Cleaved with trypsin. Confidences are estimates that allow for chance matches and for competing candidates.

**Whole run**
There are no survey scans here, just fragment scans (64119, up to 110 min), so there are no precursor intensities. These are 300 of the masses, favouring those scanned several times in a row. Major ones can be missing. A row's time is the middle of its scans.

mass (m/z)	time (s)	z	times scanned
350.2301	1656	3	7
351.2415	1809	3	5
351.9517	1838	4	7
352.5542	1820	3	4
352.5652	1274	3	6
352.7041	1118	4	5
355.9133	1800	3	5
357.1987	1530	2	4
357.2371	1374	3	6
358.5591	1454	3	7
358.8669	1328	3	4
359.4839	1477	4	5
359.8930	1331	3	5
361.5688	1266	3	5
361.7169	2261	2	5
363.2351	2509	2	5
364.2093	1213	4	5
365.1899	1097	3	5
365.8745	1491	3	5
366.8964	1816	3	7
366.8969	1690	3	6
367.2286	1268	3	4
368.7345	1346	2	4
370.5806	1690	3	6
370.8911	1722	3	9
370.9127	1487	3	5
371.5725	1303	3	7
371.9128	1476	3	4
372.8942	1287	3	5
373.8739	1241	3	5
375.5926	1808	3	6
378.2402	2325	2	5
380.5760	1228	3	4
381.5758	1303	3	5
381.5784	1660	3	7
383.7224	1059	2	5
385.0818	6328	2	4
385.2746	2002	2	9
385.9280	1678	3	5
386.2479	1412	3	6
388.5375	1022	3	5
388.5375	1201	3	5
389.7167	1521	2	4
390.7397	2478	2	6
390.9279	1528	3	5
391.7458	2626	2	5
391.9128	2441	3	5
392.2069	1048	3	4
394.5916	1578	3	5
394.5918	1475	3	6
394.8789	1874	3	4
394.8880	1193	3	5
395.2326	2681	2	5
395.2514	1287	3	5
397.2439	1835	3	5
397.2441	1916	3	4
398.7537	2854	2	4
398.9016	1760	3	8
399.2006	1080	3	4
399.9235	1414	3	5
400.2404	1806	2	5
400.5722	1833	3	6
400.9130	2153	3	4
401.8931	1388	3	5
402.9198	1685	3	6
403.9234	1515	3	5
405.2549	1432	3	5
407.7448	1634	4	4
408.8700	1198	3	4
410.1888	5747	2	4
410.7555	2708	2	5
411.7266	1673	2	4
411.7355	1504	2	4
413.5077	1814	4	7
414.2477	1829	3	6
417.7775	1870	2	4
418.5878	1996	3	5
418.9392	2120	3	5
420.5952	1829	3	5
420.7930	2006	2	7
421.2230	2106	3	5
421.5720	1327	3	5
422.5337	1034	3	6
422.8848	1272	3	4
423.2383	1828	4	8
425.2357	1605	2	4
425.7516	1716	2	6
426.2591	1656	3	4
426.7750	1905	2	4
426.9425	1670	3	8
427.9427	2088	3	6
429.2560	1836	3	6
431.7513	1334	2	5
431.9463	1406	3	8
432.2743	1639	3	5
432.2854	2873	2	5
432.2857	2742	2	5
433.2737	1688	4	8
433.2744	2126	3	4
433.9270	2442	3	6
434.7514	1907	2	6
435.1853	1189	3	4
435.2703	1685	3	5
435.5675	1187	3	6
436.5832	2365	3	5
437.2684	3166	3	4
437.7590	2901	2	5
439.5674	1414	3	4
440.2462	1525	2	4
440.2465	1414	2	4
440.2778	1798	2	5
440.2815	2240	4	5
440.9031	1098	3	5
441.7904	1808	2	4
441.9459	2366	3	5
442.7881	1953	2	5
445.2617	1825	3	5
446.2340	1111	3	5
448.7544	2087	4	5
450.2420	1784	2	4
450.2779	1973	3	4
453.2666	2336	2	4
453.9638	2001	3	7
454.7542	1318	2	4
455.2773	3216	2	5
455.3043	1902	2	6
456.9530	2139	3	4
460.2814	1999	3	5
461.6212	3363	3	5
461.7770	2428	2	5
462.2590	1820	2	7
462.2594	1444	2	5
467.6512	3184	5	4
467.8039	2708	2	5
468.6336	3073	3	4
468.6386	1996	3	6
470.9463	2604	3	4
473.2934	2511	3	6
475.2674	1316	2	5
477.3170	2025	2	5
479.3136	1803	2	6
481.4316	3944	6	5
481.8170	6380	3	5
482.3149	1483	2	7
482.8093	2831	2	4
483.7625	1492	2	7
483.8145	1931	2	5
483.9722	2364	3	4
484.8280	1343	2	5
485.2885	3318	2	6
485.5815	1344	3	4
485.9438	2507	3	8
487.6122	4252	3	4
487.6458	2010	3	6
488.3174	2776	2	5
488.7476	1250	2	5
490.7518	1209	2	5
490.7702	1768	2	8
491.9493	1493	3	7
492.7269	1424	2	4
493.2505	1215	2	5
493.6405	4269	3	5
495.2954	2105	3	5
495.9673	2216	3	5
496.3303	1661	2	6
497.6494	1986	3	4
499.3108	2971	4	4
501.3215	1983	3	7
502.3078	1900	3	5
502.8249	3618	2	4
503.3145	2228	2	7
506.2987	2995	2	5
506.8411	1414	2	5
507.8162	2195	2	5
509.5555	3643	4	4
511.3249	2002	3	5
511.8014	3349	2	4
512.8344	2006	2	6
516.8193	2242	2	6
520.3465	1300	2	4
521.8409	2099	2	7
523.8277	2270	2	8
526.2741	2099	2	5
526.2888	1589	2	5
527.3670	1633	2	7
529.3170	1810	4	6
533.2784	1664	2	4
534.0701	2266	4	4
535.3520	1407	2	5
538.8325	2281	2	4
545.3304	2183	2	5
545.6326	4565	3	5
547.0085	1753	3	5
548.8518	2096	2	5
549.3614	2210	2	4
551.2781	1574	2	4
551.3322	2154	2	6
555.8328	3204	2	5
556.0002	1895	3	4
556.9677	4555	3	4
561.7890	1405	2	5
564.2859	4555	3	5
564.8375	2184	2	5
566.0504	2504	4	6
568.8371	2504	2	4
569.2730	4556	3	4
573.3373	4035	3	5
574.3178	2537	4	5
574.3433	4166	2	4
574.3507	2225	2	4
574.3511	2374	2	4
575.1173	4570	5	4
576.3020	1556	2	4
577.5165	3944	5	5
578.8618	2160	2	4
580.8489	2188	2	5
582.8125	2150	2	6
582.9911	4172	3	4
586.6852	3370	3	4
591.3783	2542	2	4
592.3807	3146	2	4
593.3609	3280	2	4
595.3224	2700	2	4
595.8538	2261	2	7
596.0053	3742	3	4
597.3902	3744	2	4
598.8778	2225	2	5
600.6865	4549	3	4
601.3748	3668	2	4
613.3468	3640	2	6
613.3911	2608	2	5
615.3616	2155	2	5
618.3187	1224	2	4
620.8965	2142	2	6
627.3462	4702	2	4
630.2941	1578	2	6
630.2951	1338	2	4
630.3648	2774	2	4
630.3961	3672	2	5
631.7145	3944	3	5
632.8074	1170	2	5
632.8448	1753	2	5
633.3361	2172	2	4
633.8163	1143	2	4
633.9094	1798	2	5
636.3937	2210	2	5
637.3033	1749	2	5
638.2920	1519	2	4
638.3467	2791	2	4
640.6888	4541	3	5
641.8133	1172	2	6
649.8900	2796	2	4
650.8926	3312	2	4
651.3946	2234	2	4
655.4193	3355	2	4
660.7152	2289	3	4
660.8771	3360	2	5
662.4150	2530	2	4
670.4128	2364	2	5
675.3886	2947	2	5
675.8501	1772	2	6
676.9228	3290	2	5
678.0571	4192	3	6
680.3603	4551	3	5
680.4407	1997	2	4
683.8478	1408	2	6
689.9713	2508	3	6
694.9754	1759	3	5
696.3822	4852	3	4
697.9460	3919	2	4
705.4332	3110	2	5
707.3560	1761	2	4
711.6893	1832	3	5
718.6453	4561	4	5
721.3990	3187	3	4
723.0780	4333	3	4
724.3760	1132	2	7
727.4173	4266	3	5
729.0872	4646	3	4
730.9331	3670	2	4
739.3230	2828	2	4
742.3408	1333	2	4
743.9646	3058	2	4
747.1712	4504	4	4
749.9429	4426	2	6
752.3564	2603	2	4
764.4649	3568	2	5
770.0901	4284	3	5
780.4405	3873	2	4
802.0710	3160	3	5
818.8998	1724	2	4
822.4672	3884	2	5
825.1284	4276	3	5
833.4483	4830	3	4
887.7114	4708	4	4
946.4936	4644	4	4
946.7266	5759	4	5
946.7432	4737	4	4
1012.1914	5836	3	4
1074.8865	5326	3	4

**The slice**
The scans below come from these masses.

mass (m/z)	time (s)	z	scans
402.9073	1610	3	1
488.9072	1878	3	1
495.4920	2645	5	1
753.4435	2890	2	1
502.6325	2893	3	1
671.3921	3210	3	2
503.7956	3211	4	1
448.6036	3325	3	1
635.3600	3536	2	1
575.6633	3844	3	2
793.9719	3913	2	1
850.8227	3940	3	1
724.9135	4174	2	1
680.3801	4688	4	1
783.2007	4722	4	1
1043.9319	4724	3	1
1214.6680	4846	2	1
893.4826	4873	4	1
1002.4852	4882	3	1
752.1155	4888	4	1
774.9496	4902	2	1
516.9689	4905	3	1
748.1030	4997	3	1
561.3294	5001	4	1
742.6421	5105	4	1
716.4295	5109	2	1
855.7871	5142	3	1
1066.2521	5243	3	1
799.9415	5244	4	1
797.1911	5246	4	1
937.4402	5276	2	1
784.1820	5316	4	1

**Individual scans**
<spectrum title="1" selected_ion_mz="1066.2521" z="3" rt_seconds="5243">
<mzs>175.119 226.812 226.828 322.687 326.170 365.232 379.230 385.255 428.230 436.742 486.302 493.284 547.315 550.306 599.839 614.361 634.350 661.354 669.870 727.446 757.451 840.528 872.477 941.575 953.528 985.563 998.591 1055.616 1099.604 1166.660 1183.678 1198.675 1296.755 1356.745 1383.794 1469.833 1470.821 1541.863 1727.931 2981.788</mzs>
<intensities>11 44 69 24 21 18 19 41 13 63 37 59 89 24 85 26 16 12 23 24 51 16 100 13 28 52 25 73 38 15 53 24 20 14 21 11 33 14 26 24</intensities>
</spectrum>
Peak assignments: 175.119 is y1; 385.255 is y3; 486.302 is y4; 614.361 is y5; 727.446 is y6; 840.528 is y7; 941.575 is y8; 998.591 is y9; 1055.616 is y10; 1183.678 is y11; 1296.755 is y12; 1383.794 is y13; 1470.821 is y14; 1541.863 is y15; 1727.931 is y17; 547.315 is b3; 757.451 is b5; 872.477 is b6; 985.563 is b7; 1099.604 is b8; 1198.675 is b9; 1356.745 is b11; 1469.833 is b12; 1166.660 is y11-NH3; 326.170 is internal PID
ID: (+304.21)-AGNPIDINVSAIGEASSLQGGTLLQTPLR [99%]

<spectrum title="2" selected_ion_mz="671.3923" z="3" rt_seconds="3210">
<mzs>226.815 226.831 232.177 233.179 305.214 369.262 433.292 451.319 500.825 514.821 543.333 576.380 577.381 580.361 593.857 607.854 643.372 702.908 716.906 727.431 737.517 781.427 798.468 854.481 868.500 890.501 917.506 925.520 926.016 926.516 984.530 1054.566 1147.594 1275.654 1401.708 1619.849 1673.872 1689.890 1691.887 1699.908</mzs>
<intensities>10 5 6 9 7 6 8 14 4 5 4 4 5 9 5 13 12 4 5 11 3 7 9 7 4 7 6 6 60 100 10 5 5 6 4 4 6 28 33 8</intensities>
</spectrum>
Peak assignments: 451.319 is y1; 580.361 is y2; 727.431 is y3; 798.468 is y4; 984.530 is y6; 1147.594 is y7; 1275.654 is y8; 737.517 is b1; 369.262 is b1²⁺; 433.292 is b2²⁺; 514.821 is b3²⁺; 543.333 is b4²⁺; 607.854 is b5²⁺; 643.372 is b6²⁺; 716.906 is b7²⁺; 781.427 is b8²⁺; 305.214 is intact tag
ID: (+304.21)-K(+304.21)QYGEAFEK(+304.21) [99%]

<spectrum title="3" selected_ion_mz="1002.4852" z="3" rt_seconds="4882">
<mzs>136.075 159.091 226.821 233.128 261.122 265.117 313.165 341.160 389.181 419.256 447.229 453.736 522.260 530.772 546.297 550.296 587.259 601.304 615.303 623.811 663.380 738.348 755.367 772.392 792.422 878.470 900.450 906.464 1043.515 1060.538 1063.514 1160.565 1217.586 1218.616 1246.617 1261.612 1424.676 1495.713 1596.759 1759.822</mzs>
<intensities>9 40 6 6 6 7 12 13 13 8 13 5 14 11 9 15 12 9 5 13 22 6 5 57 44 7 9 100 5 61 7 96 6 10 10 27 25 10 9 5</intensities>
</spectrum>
Peak assignments: 447.229 is y4; 546.297 is y5; 772.392 is y7; 900.450 is y8; 1063.514 is y9; 1160.565 is y10; 1261.612 is y11; 1424.676 is y12; 1495.713 is y13; 1596.759 is y14; 1759.822 is y15; 419.256 is b1; 550.296 is b2; 663.380 is b3; 792.422 is b4; 906.464 is b5; 1060.538 is b7; 1246.617 is b8; 755.367 is y7-NH3; 1043.515 is b7-NH3; 878.470 is a5; 1218.616 is a8; 233.128 is internal PY-CO; 261.122 is internal PY; 265.117 is internal YT; 341.160 is internal PGW; 389.181 is internal PYQ; 136.075 is Y immonium; 159.091 is W immonium
ID: (+304.21)-NMLENPGWYTAYTPYQPEVSQGR [99%]

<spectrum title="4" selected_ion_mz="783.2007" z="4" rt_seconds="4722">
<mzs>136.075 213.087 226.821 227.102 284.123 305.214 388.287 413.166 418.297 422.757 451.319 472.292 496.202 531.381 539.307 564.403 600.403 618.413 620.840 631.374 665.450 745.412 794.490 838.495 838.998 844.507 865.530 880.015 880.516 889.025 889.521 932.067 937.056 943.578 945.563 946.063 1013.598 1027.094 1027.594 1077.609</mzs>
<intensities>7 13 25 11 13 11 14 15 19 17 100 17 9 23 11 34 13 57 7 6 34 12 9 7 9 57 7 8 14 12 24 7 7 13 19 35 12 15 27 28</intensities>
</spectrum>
Peak assignments: 451.319 is y1; 564.403 is y2; 665.450 is y3; 794.490 is y4; 865.530 is y5; 1077.609 is y7; 539.307 is y7²⁺; 620.840 is y8²⁺; 418.297 is b1; 531.381 is b2; 618.413 is b3; 844.507 is b5; 943.578 is b6; 838.495 is b10²⁺; 889.025 is b11²⁺; 945.563 is b12²⁺; 1027.094 is b13²⁺; 600.403 is b3-H2O; 880.015 is b11-H2O²⁺; 937.056 is b12-NH3²⁺; 213.087 is internal PD; 227.102 is internal PE; 284.123 is internal PDA; 413.166 is internal PDAE; 136.075 is Y immonium; 305.214 is intact tag; 838.998 is b10²⁺ isotope; 880.516 is b11-H2O²⁺ isotope; 889.521 is b11²⁺ isotope; 946.063 is b12²⁺ isotope; 1027.594 is b13²⁺ isotope
ID: (+304.21)-LLSPEVANDK(+304.21)TLYPDAETIK(+304.21) [99%]

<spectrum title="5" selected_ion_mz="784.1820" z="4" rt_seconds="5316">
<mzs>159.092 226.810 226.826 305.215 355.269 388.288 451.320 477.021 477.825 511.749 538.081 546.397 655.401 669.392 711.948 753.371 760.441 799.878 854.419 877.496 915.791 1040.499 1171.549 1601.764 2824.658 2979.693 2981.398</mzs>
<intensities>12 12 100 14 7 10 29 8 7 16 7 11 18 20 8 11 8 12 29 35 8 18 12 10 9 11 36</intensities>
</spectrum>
Peak assignments: 451.320 is y1; 877.496 is y5; 655.401 is y6²⁺; 711.948 is y7²⁺; 753.371 is b4; 854.419 is b5; 1040.499 is b6; 1171.549 is b7; 159.092 is W immonium; 305.215 is intact tag
ID: (+304.21)-AFN(+0.98)DTWMIENALLK(+304.21)PEEAK(+304.21) [85%]

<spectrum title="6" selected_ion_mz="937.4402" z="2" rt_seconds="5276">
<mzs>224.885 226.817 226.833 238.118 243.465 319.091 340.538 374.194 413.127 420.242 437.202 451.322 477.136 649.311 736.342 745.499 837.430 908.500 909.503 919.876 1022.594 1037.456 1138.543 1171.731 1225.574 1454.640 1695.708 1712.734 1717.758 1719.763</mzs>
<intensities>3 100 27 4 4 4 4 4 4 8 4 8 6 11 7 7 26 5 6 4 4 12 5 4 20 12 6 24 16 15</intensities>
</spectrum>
Peak assignments: 437.202 is y3; 837.430 is y7; 1138.543 is y9; 1225.574 is y10; 1454.640 is y12; 420.242 is b1; 649.311 is b3; 736.342 is b4; 1037.456 is b6
ID: (+304.21)-DNDSWDLLSSMMR [90%]

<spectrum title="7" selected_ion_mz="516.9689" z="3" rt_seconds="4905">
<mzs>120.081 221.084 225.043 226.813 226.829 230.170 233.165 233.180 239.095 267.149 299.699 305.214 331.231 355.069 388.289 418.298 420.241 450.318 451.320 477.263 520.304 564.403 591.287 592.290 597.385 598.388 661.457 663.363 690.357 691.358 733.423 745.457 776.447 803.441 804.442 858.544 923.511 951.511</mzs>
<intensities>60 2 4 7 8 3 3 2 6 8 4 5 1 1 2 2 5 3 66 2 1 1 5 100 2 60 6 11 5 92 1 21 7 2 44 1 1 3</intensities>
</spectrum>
Peak assignments: 451.320 is y1; 598.388 is y2; 299.699 is y2²⁺; 745.457 is y3; 858.544 is y4; 420.241 is b1; 477.263 is b2; 592.290 is b3; 691.358 is b4; 804.442 is b5; 951.511 is b6; 663.363 is a4; 776.447 is a5; 923.511 is a6; 120.081 is F immonium; 305.214 is intact tag
ID: (+304.21)-DGDVLFFK(+304.21) [99%]

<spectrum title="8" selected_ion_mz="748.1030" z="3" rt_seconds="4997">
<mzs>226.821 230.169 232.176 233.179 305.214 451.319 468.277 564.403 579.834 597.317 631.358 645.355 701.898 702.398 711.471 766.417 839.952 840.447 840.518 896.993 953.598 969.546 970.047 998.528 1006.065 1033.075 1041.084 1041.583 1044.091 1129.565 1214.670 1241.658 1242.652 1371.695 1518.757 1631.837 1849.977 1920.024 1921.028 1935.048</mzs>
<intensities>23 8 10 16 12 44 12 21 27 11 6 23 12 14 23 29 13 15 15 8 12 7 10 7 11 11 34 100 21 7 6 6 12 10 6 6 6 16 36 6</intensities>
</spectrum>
Peak assignments: 451.319 is y1; 564.403 is y2; 711.471 is y3; 840.518 is y4; 953.598 is y5; 468.277 is b1; 597.317 is b2; 579.834 is b4²⁺; 645.355 is b5²⁺; 701.898 is b6²⁺; 766.417 is b7²⁺; 839.952 is b8²⁺; 305.214 is intact tag; 702.398 is b6²⁺ isotope; 840.447 is b8²⁺ isotope
ID: (+304.21)-YEK(+304.21)EMIEFLK(+304.21) [99%]

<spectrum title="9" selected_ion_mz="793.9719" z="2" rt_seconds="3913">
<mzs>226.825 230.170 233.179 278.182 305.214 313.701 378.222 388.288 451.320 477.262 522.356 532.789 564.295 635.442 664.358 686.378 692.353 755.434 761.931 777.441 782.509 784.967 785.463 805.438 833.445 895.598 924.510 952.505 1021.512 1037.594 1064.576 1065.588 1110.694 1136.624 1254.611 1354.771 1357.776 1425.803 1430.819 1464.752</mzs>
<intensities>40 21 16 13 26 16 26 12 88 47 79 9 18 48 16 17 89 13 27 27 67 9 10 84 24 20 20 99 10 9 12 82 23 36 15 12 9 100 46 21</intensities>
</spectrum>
Peak assignments: 451.320 is y1; 522.356 is y2; 635.442 is y3; 782.509 is y4; 895.598 is y5; 477.262 is b2; 564.295 is b3; 692.353 is b4; 805.438 is b5; 952.505 is b6; 1065.588 is b7; 1136.624 is b8; 664.358 is a4; 777.441 is a5; 924.510 is a6; 1037.594 is a7; 784.967 is p-H2O²⁺; 785.463 is p-NH3²⁺; 305.214 is intact tag
ID: (+304.21)-GDSQIFIAK(+304.21) [99%]

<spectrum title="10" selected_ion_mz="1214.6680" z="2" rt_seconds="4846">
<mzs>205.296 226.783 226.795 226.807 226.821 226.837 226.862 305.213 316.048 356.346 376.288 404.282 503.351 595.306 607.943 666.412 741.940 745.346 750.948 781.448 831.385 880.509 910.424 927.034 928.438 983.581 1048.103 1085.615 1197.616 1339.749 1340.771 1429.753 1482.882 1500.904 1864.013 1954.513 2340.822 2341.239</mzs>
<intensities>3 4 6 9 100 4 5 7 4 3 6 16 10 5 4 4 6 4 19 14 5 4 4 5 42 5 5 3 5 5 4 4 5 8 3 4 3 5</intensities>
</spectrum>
Peak assignments: 831.385 is y7; 928.438 is y8; 404.282 is b1; 503.351 is b2; 666.412 is b3; 781.448 is b4; 880.509 is b5; 1500.904 is b8; 750.948 is b8²⁺; 927.034 is b12²⁺; 983.581 is b13²⁺; 1048.103 is b14²⁺; 910.424 is y8-H2O; 1429.753 is y10-H2O; 1482.882 is b8-H2O; 741.940 is b8-H2O²⁺; 376.288 is a1; 595.306 is internal PPGTIE; 305.213 is intact tag
ID: (+304.21)-VVYDVTSK(+304.21)PPGTIEWE [99%]

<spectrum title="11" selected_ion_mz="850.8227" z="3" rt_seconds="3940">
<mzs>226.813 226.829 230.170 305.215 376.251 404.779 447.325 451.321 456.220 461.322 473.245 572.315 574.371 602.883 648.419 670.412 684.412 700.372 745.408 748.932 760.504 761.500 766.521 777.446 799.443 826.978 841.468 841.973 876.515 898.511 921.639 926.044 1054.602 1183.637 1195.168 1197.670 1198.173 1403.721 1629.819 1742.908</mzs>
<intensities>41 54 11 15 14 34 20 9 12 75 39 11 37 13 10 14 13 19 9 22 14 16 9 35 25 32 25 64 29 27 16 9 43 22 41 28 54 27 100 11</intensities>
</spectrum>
Peak assignments: 473.245 is y4; 572.315 is y5; 700.372 is y6; 799.443 is y7; 898.511 is y8; 1054.602 is y10; 1183.637 is y11; 1403.721 is y13; 1629.819 is y15; 1742.908 is y16; 376.251 is b1; 404.779 is b2²⁺; 921.639 is b3; 461.322 is b3²⁺; 574.371 is b5²⁺; 602.883 is b6²⁺; 684.412 is b7²⁺; 748.932 is b8²⁺; 777.446 is b9²⁺; 826.978 is b10²⁺; 876.515 is b11²⁺; 926.044 is b12²⁺; 456.220 is y4-NH3; 305.215 is intact tag
ID: (+304.21)-AK(+304.21)IPEGYEGVVVQVPNSR [99%]

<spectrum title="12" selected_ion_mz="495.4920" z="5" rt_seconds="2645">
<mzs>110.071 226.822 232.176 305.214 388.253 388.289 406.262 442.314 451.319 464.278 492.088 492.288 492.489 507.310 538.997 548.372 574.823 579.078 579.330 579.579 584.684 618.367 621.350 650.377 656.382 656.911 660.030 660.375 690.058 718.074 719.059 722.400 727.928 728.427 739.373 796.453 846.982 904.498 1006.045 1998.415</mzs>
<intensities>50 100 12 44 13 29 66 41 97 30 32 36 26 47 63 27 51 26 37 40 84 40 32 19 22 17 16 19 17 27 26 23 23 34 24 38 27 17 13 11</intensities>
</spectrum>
Peak assignments: 451.319 is y1; 442.314 is y2²⁺; 538.997 is y8³⁺; 584.684 is y9³⁺; 618.367 is y10³⁺; 656.382 is y11³⁺; 690.058 is y12³⁺; 406.262 is b1; 507.310 is b2; 621.350 is b3; 722.400 is b4; 739.373 is b10²⁺; 492.088 is p-NH3⁵⁺; 110.071 is H immonium; 305.214 is intact tag; 492.288 is p-NH3⁵⁺ isotope; 492.489 is p-NH3⁵⁺ 2nd isotope
ID: (+304.21)-TTNTHFRGEELK(+304.21)K(+304.21) [99%]

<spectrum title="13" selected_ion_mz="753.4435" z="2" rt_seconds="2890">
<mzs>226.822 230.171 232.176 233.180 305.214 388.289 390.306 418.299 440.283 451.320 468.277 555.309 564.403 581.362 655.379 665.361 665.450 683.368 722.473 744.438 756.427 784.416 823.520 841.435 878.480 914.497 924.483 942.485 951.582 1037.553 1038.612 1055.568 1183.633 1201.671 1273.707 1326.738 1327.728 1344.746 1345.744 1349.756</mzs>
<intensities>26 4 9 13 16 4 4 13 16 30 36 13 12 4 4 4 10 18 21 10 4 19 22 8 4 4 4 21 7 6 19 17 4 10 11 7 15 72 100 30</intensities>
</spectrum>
Peak assignments: 451.320 is y1; 564.403 is y2; 665.450 is y3; 722.473 is y4; 823.520 is y5; 951.582 is y6; 1038.612 is y7; 468.277 is b1; 555.309 is b2; 683.368 is b3; 784.416 is b4; 841.435 is b5; 942.485 is b6; 1055.568 is b7; 665.361 is b3-H2O; 1037.553 is b7-H2O; 440.283 is a1; 655.379 is a3; 744.438 is p-H2O²⁺; 305.214 is intact tag
ID: (+304.21)-YSQTGTLK(+304.21) [99%]

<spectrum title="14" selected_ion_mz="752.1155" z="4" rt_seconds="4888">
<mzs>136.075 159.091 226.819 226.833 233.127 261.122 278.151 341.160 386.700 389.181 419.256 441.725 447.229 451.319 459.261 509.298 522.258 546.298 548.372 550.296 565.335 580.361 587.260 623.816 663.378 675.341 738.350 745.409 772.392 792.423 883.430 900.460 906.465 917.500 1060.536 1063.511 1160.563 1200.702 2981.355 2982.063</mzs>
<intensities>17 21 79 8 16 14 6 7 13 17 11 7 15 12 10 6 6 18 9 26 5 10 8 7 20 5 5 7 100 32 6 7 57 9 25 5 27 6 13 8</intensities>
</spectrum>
Same neutral mass as scan 3, in a different charge state and at about the same time. Shared peaks include scan 3's b4, b5, b7, y4, y5, y7, y9 and y10.
Peak assignments: 447.229 is y4; 546.298 is y5; 675.341 is y6; 772.392 is y7; 386.700 is y7²⁺; 1063.511 is y9; 1160.563 is y10; 419.256 is b1; 550.296 is b2; 663.378 is b3; 792.423 is b4; 906.465 is b5; 1060.536 is b7; 883.430 is y8-NH3; 441.725 is y8-H2O²⁺; 233.127 is internal PY-CO; 261.122 is internal PY; 341.160 is internal PGW; 389.181 is internal PYQ; 136.075 is Y immonium; 159.091 is W immonium
ID: (+304.21)-NMLENPGWYTAYTPYQPEVSQGR [99%]

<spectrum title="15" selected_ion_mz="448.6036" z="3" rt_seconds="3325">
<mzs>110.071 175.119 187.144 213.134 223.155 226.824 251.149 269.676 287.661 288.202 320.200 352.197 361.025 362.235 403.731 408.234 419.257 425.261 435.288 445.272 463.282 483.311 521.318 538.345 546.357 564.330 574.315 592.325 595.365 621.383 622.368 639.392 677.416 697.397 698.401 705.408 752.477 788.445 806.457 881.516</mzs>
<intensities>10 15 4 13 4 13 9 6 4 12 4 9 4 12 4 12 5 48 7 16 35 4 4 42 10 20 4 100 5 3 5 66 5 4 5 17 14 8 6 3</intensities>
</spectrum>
Peak assignments: 175.119 is y1; 288.202 is y2; 425.261 is y3; 213.134 is y3²⁺; 538.345 is y4; 269.676 is y4²⁺; 639.392 is y5; 320.200 is y5²⁺; 752.477 is y6; 881.516 is y7; 362.235 is b1; 463.282 is b2; 592.325 is b3; 705.408 is b4; 806.457 is b5; 408.234 is y3-NH3; 521.318 is y4-NH3; 621.383 is y5-H2O; 622.368 is y5-NH3; 445.272 is b2-H2O; 574.315 is b3-H2O; 788.445 is b5-H2O; 435.288 is a2; 564.330 is a3; 677.416 is a4; 223.155 is internal LH-CO; 251.149 is internal LH; 352.197 is internal TLH; 110.071 is H immonium
ID: (+304.21)-GTEITLHLR [99%]

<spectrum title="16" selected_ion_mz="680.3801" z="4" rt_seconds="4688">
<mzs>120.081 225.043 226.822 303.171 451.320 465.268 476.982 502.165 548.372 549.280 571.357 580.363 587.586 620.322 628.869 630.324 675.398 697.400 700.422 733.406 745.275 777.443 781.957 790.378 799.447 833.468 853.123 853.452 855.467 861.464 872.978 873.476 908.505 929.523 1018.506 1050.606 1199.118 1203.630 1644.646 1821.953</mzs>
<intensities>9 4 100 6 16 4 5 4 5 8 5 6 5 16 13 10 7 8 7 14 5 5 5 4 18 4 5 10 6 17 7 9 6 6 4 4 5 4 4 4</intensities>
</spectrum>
Peak assignments: 451.320 is y1; 580.363 is y2; 571.357 is y4²⁺; 628.869 is y5²⁺; 697.400 is y6²⁺; 465.268 is y6³⁺; 799.447 is y8²⁺; 872.978 is y9²⁺; 929.523 is y10²⁺; 549.280 is b2; 620.322 is b3; 733.406 is b4; 861.464 is b5; 833.468 is a5; 120.081 is F immonium; 873.476 is y9²⁺ isotope
ID: (+304.21)-EDALQLFGFHDK(+304.21)EEK(+304.21) [99%]

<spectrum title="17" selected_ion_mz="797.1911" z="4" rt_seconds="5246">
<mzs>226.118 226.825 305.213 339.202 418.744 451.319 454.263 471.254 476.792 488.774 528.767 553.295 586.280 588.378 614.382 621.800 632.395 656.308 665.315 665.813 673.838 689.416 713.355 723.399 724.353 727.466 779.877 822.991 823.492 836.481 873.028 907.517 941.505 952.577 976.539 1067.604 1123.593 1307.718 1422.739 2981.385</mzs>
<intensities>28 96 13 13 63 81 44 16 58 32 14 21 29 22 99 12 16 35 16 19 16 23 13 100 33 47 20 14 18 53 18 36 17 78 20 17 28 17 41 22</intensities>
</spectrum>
Peak assignments: 822.991 is y11²⁺; 632.395 is b3; 689.416 is b4; 941.505 is b6; 471.254 is b6²⁺; 528.767 is b7²⁺; 586.280 is b8²⁺; 621.800 is b9²⁺; 665.315 is b10²⁺; 614.382 is b3-H2O; 656.308 is b10-H2O²⁺; 305.213 is intact tag; 665.813 is b10²⁺ isotope; 823.492 is y11²⁺ isotope
ID: (+304.21)-DLVGHDDDASLVLQEALTWPVK(+304.21)R [90%]

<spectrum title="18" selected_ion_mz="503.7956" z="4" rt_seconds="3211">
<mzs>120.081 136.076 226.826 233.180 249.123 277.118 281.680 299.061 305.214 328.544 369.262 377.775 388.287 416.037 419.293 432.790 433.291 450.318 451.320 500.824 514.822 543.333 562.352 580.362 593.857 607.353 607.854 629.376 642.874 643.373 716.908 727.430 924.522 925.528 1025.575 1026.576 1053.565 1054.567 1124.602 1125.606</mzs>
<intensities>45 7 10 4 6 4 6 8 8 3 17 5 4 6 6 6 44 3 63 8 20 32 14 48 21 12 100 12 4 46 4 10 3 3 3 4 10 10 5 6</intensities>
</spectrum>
Same neutral mass as scan 2, in a different charge state and at about the same time. Shared peaks include that scan's b3²⁺, b4²⁺, b5²⁺, b6²⁺, b7²⁺, y1, y2 and y3.
Peak assignments: 451.320 is y1; 580.362 is y2; 727.430 is y3; 369.262 is b1²⁺; 433.291 is b2²⁺; 514.822 is b3²⁺; 543.333 is b4²⁺; 607.854 is b5²⁺; 643.373 is b6²⁺; 716.908 is b7²⁺; 562.352 is y2-H2O; 281.680 is y2-H2O²⁺; 249.123 is internal FE-CO; 277.118 is internal FE; 120.081 is F immonium; 136.076 is Y immonium; 305.214 is intact tag
ID: (+304.21)-K(+304.21)QYGEAFEK(+304.21) [99%]

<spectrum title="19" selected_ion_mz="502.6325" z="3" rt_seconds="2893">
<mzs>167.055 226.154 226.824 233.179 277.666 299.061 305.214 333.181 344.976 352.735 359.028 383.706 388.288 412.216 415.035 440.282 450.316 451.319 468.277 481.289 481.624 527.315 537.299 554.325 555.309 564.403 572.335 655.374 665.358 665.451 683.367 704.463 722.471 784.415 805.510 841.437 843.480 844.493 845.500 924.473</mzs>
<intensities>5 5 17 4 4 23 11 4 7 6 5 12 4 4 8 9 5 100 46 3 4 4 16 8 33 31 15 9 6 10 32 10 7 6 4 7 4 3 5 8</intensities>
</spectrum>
Same neutral mass as scan 13, at another charge and at about the same time. Recurring here: scan 13's b2, b3, b4, b5, y1, y2, y3 and y4.
Peak assignments: 451.319 is y1; 564.403 is y2; 665.451 is y3; 722.471 is y4; 468.277 is b1; 555.309 is b2; 683.367 is b3; 784.415 is b4; 841.437 is b5; 704.463 is y4-H2O; 352.735 is y4-H2O²⁺; 805.510 is y5-H2O; 537.299 is b2-H2O; 665.358 is b3-H2O; 924.473 is b6-H2O; 440.282 is a1; 527.315 is a2; 655.374 is a3; 305.214 is intact tag
ID: (+304.21)-YSQTGTLK(+304.21) [99%]

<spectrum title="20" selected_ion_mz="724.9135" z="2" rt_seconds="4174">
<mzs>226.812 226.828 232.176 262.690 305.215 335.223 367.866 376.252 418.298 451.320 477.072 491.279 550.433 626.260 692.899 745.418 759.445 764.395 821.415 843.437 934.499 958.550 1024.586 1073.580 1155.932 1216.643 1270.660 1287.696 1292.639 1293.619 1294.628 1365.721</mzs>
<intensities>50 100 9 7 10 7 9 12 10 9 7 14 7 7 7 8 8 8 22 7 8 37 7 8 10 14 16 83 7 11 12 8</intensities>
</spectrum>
Peak assignments: 958.550 is y9; 1073.580 is y10; 376.252 is b1; 491.279 is b2; 764.395 is b4; 821.415 is b5; 934.499 is b6; 305.215 is intact tag
ID: (+304.21)-ADC(+57.02)LGIIGVAR [99%]

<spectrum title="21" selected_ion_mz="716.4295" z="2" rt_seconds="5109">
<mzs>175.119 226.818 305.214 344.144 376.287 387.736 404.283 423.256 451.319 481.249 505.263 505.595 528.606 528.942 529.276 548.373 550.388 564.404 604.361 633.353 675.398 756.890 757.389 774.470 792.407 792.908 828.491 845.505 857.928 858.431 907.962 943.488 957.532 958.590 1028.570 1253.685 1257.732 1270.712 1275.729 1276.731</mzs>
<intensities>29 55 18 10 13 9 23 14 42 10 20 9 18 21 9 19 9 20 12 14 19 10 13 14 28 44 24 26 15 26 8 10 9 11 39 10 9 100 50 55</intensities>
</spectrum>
Peak assignments: 175.119 is y1; 828.491 is y8; 957.532 is y9; 1028.570 is y10; 404.283 is b1; 604.361 is b3; 675.398 is b4; 774.470 is b5; 845.505 is b6; 958.590 is b7; 1257.732 is b10; 376.287 is a1; 305.214 is intact tag
ID: (+304.21)-VAEAVALALDR [99%]

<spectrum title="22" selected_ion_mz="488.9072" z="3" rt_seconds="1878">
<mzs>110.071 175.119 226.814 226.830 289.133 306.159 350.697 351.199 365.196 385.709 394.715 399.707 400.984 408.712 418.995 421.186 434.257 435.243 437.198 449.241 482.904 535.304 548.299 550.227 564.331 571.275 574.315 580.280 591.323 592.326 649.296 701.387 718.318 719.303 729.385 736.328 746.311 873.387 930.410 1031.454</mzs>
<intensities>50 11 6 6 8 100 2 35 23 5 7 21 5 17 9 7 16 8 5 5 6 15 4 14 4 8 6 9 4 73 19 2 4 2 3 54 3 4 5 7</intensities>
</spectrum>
Peak assignments: 175.119 is y1; 306.159 is y2; 421.186 is y3; 550.227 is y4; 649.296 is y5; 736.328 is y6; 873.387 is y7; 437.198 is y7²⁺; 930.410 is y8; 1031.454 is y9; 434.257 is b1; 535.304 is b2; 592.326 is b3; 729.385 is b4; 365.196 is b4²⁺; 408.712 is b5²⁺; 580.280 is b8²⁺; 289.133 is y2-NH3; 718.318 is y6-H2O; 719.303 is y6-NH3; 574.315 is b3-H2O; 399.707 is b5-H2O²⁺; 449.241 is b6-H2O²⁺; 571.275 is b8-H2O²⁺; 564.331 is a3; 701.387 is a4; 482.904 is p-H2O³⁺; 110.071 is H immonium
ID: (+304.21)-ETGHSVEDMR [99%]

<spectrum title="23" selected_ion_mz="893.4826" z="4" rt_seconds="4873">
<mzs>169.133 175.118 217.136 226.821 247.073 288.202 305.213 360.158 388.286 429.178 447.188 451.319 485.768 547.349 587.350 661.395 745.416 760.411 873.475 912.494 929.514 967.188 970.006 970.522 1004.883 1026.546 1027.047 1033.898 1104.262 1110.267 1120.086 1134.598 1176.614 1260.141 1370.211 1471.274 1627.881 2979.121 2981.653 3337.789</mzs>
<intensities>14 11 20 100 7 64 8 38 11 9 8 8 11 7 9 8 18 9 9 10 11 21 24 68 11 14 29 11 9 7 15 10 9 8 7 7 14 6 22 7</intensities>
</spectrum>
Peak assignments: 175.118 is y1; 288.202 is y2; 587.350 is y5; 745.416 is y7; 873.475 is y8; 970.522 is y9; 485.768 is y9²⁺; 912.494 is y13²⁺; 970.006 is y14²⁺; 1026.546 is y15²⁺; 1176.614 is y17²⁺; 360.158 is b3; 760.411 is b10²⁺; 217.136 is a2; 247.073 is internal MD; 447.188 is internal MDLS; 547.349 is internal NK(+304.21); 661.395 is internal NK(+304.21)N; 305.213 is intact tag; 1027.047 is y15²⁺ isotope
ID: LMDLSINK(+304.21)NWIDK(+304.21)EEYPQSAAIDLR [90%]

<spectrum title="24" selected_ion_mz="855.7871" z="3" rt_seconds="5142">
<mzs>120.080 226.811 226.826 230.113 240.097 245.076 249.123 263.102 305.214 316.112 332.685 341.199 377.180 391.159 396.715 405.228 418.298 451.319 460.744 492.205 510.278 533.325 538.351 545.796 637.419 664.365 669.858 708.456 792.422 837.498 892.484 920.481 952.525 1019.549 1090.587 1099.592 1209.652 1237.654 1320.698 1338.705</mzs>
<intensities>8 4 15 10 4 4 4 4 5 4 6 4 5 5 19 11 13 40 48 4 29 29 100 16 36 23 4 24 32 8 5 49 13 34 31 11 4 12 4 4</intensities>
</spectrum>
Peak assignments: 451.319 is y1; 538.351 is y2; 637.419 is y3; 708.456 is y4; 837.498 is y5; 952.525 is y6; 1099.592 is y7; 418.298 is b1; 533.325 is b2; 664.365 is b3; 792.422 is b4; 920.481 is b5; 1019.549 is b6; 1090.587 is b7; 1237.654 is b8; 1338.705 is b9; 1320.698 is b9-H2O; 892.484 is a5; 1209.652 is a8; 230.113 is internal TQ; 245.076 is internal DE; 249.123 is internal FT; 263.102 is internal FD; 316.112 is internal DEA; 377.180 is internal FTQ; 391.159 is internal QFD; 492.205 is internal TQFD; 120.080 is F immonium; 305.214 is intact tag
ID: (+304.21)-IDMQQVAFTQFDEAVSK(+304.21) [99%]

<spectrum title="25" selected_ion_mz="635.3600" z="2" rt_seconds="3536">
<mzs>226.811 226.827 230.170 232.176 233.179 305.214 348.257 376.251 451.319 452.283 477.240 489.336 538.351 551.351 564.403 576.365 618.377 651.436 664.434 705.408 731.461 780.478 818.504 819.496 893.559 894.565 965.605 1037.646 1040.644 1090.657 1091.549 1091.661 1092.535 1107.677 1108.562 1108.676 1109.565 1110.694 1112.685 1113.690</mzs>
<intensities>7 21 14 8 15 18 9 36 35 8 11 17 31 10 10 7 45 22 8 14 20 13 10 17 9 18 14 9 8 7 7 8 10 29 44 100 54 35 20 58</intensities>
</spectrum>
Peak assignments: 477.240 is y4; 452.283 is b1; 551.351 is b2; 664.434 is b3; 305.214 is intact tag
ID: (+304.21)-FVLENTSR [90%]

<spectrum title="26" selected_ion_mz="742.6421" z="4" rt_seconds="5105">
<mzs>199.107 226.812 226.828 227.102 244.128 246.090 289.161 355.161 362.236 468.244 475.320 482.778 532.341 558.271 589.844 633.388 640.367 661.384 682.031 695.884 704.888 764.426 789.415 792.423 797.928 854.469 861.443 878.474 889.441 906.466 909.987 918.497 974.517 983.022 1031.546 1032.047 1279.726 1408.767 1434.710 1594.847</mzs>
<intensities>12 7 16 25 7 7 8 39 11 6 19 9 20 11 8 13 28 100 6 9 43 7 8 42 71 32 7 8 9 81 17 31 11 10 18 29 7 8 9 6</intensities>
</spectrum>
Peak assignments: 289.161 is y2; 482.778 is y5²⁺; 589.844 is y7²⁺; 1279.726 is y8; 640.367 is y8²⁺; 1408.767 is y9; 704.888 is y9²⁺; 1594.847 is y10; 797.928 is y10²⁺; 854.469 is y11²⁺; 918.497 is y12²⁺; 983.022 is y13²⁺; 1031.546 is y14²⁺; 362.236 is b1; 475.320 is b2; 532.341 is b3; 661.384 is b4; 792.423 is b5; 906.466 is b6; 695.884 is y9-H2O²⁺; 789.415 is y10-NH3²⁺; 909.987 is y12-NH3²⁺; 889.441 is b6-NH3; 633.388 is a4; 764.426 is a5; 878.474 is a6; 199.107 is internal PE-CO; 227.102 is internal PE; 246.090 is internal MN; 355.161 is internal PEQ; 468.244 is internal PEQL; 1032.047 is y14²⁺ isotope
ID: (+304.21)-GLGEMNPEQLWETTLNK(+304.21)ENR [99%]

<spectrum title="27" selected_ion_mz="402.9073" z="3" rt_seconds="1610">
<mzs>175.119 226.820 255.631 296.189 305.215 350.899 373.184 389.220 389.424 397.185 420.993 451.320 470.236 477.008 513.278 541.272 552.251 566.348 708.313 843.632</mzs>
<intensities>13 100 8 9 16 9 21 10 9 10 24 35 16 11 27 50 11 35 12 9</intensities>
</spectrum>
Peak assignments: none
ID: no confident match

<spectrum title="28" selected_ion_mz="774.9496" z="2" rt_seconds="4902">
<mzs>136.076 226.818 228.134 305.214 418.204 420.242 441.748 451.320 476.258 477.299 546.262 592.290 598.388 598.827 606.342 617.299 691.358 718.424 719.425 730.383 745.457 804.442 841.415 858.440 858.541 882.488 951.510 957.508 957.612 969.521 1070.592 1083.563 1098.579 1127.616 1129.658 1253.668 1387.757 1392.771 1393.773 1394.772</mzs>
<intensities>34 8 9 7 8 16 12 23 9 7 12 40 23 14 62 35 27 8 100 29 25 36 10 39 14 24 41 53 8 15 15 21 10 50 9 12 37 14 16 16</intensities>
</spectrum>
The same neutral mass as scan 7, at another charge and at about the same time. Shared peaks include scan 7's b3, b4, b5, b6, y1, y2, y3 and y4.
Peak assignments: 451.320 is y1; 598.388 is y2; 745.457 is y3; 858.541 is y4; 957.612 is y5; 1129.658 is y7; 420.242 is b1; 592.290 is b3; 691.358 is b4; 804.442 is b5; 951.510 is b6; 1098.579 is b7; 305.214 is intact tag
ID: (+304.21)-DGDVLFFK(+304.21) [99%]
Probably co-isolated: (+304.21)-TAELYSNLGIVQLAQNER, charge 3, m/z 775.09; its peaks: 418.204 is y3; 477.299 is b2; 546.262 is y4; 606.342 is b3; 617.299 is y5; 719.425 is b4; 730.383 is y6; 858.440 is y7; 882.488 is b5; 957.508 is y8; 969.521 is b6; 1070.592 is y9; 1083.563 is b7; 1127.616 is y10; 1253.668 is b9

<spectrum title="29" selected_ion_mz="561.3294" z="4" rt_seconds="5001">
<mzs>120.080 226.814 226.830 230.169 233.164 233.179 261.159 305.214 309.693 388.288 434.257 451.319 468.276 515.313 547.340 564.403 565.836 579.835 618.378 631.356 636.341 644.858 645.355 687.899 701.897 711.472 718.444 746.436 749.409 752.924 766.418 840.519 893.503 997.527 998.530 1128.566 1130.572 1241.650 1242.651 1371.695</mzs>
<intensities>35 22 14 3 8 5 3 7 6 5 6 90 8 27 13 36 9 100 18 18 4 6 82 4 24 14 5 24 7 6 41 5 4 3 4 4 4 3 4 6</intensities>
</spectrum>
Same neutral mass as scan 8, at another charge and at about the same time. Recurring here: scan 8's b4²⁺, b5²⁺, b6²⁺, b7²⁺, y1, y2, y3 and y4.
Peak assignments: 451.319 is y1; 564.403 is y2; 711.472 is y3; 840.519 is y4; 468.276 is b1; 515.313 is b3²⁺; 579.835 is b4²⁺; 645.355 is b5²⁺; 701.897 is b6²⁺; 766.418 is b7²⁺; 233.164 is internal FL-CO; 261.159 is internal FL; 120.080 is F immonium; 305.214 is intact tag
ID: (+304.21)-YEK(+304.21)EMIEFLK(+304.21) [99%]

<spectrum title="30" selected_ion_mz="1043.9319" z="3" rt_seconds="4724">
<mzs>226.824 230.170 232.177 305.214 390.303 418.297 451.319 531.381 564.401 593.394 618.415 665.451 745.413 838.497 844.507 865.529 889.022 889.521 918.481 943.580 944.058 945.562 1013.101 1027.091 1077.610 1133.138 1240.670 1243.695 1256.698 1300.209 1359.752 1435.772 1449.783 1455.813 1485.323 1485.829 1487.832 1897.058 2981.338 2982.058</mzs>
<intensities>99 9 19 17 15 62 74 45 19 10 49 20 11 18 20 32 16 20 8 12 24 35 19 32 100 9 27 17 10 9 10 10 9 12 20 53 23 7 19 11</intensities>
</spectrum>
Same neutral mass as scan 4, in a different charge state and at about the same time. Shared peaks include that scan's b11²⁺, b12²⁺, b13²⁺, y1, y2, y3, y5 and y7.
Peak assignments: 451.319 is y1; 564.401 is y2; 665.451 is y3; 865.529 is y5; 1077.610 is y7; 1240.670 is y8; 944.058 is y11²⁺; 1256.698 is y17²⁺; 1300.209 is y18²⁺; 418.297 is b1; 531.381 is b2; 618.415 is b3; 844.507 is b5; 943.580 is b6; 1243.695 is b9; 838.497 is b10²⁺; 889.022 is b11²⁺; 945.562 is b12²⁺; 1027.091 is b13²⁺; 1133.138 is b15²⁺; 390.303 is a1; 305.214 is intact tag; 889.521 is b11²⁺ isotope
ID: (+304.21)-LLSPEVANDK(+304.21)TLYPDAETIK(+304.21) [99%]

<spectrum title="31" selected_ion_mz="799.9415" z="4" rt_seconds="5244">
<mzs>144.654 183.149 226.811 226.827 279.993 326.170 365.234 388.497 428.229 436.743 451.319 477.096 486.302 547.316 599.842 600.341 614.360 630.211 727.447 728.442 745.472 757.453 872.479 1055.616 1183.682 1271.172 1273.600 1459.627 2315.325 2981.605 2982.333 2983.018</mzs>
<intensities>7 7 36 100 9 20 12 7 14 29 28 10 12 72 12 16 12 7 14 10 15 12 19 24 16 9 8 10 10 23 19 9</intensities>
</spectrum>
Same neutral mass as scan 1, in a different charge state and at about the same time. Recurring here: scan 1's b3, b5, b6, y4, y5, y6, y10 and y11.
Peak assignments: 486.302 is y4; 614.360 is y5; 727.447 is y6; 1055.616 is y10; 1183.682 is y11; 547.316 is b3; 757.453 is b5; 872.479 is b6; 326.170 is internal PID
ID: (+304.21)-AGNPIDINVSAIGEASSLQGGTLLQTPLR [90%]

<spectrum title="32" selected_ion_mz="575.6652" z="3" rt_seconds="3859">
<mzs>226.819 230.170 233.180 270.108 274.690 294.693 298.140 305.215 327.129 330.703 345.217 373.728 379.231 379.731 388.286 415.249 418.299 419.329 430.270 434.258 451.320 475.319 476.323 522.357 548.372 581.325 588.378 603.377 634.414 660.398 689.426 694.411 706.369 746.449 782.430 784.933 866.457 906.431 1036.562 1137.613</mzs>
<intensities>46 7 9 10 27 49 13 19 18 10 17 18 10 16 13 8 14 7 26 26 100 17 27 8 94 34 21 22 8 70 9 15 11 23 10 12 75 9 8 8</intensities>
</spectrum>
Peak assignments: 451.320 is y1; 588.378 is y2; 294.693 is y2²⁺; 689.426 is y3; 345.217 is y3²⁺; 746.449 is y4; 373.728 is y4²⁺; 430.270 is y5²⁺; 434.258 is b1; 581.325 is b2; 694.411 is b3; 866.457 is b5; 1036.562 is b7; 1137.613 is b8; 305.215 is intact tag
ID: (+304.21)-EFLGDIGTHK(+304.21) [99%]

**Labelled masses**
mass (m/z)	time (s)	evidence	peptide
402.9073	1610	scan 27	unlabelled
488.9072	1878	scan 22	(+304.21)-ETGHSVEDMR
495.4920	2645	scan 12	(+304.21)-TTNTHFRGEELK(+304.21)K(+304.21)
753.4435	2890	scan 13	(+304.21)-YSQTGTLK(+304.21)
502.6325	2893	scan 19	(+304.21)-YSQTGTLK(+304.21)
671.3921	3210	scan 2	(+304.21)-K(+304.21)QYGEAFEK(+304.21)
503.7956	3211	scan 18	(+304.21)-K(+304.21)QYGEAFEK(+304.21)
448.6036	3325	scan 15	(+304.21)-GTEITLHLR
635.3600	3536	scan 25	(+304.21)-FVLENTSR
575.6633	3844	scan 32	(+304.21)-EFLGDIGTHK(+304.21)
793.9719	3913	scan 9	(+304.21)-GDSQIFIAK(+304.21)
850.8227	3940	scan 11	(+304.21)-AK(+304.21)IPEGYEGVVVQVPNSR
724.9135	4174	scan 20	(+304.21)-ADC(+57.02)LGIIGVAR
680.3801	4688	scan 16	(+304.21)-EDALQLFGFHDK(+304.21)EEK(+304.21)
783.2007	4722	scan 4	(+304.21)-LLSPEVANDK(+304.21)TLYPDAETIK(+304.21)
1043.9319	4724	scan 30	(+304.21)-LLSPEVANDK(+304.21)TLYPDAETIK(+304.21)
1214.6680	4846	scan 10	(+304.21)-VVYDVTSK(+304.21)PPGTIEWE
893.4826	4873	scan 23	LMDLSINK(+304.21)NWIDK(+304.21)EEYPQSAAIDLR
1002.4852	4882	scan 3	(+304.21)-NMLENPGWYTAYTPYQPEVSQGR
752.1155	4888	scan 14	(+304.21)-NMLENPGWYTAYTPYQPEVSQGR
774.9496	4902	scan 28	(+304.21)-DGDVLFFK(+304.21)
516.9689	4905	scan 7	(+304.21)-DGDVLFFK(+304.21)
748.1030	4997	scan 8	(+304.21)-YEK(+304.21)EMIEFLK(+304.21)
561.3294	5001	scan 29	(+304.21)-YEK(+304.21)EMIEFLK(+304.21)
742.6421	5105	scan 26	(+304.21)-GLGEMNPEQLWETTLNK(+304.21)ENR
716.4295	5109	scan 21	(+304.21)-VAEAVALALDR
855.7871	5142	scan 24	(+304.21)-IDMQQVAFTQFDEAVSK(+304.21)
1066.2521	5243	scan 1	(+304.21)-AGNPIDINVSAIGEASSLQGGTLLQTPLR
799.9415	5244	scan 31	(+304.21)-AGNPIDINVSAIGEASSLQGGTLLQTPLR
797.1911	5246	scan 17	(+304.21)-DLVGHDDDASLVLQEALTWPVK(+304.21)R
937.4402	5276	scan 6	(+304.21)-DNDSWDLLSSMMR
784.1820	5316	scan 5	(+304.21)-AFN(+0.98)DTWMIENALLK(+304.21)PEEAK(+304.21)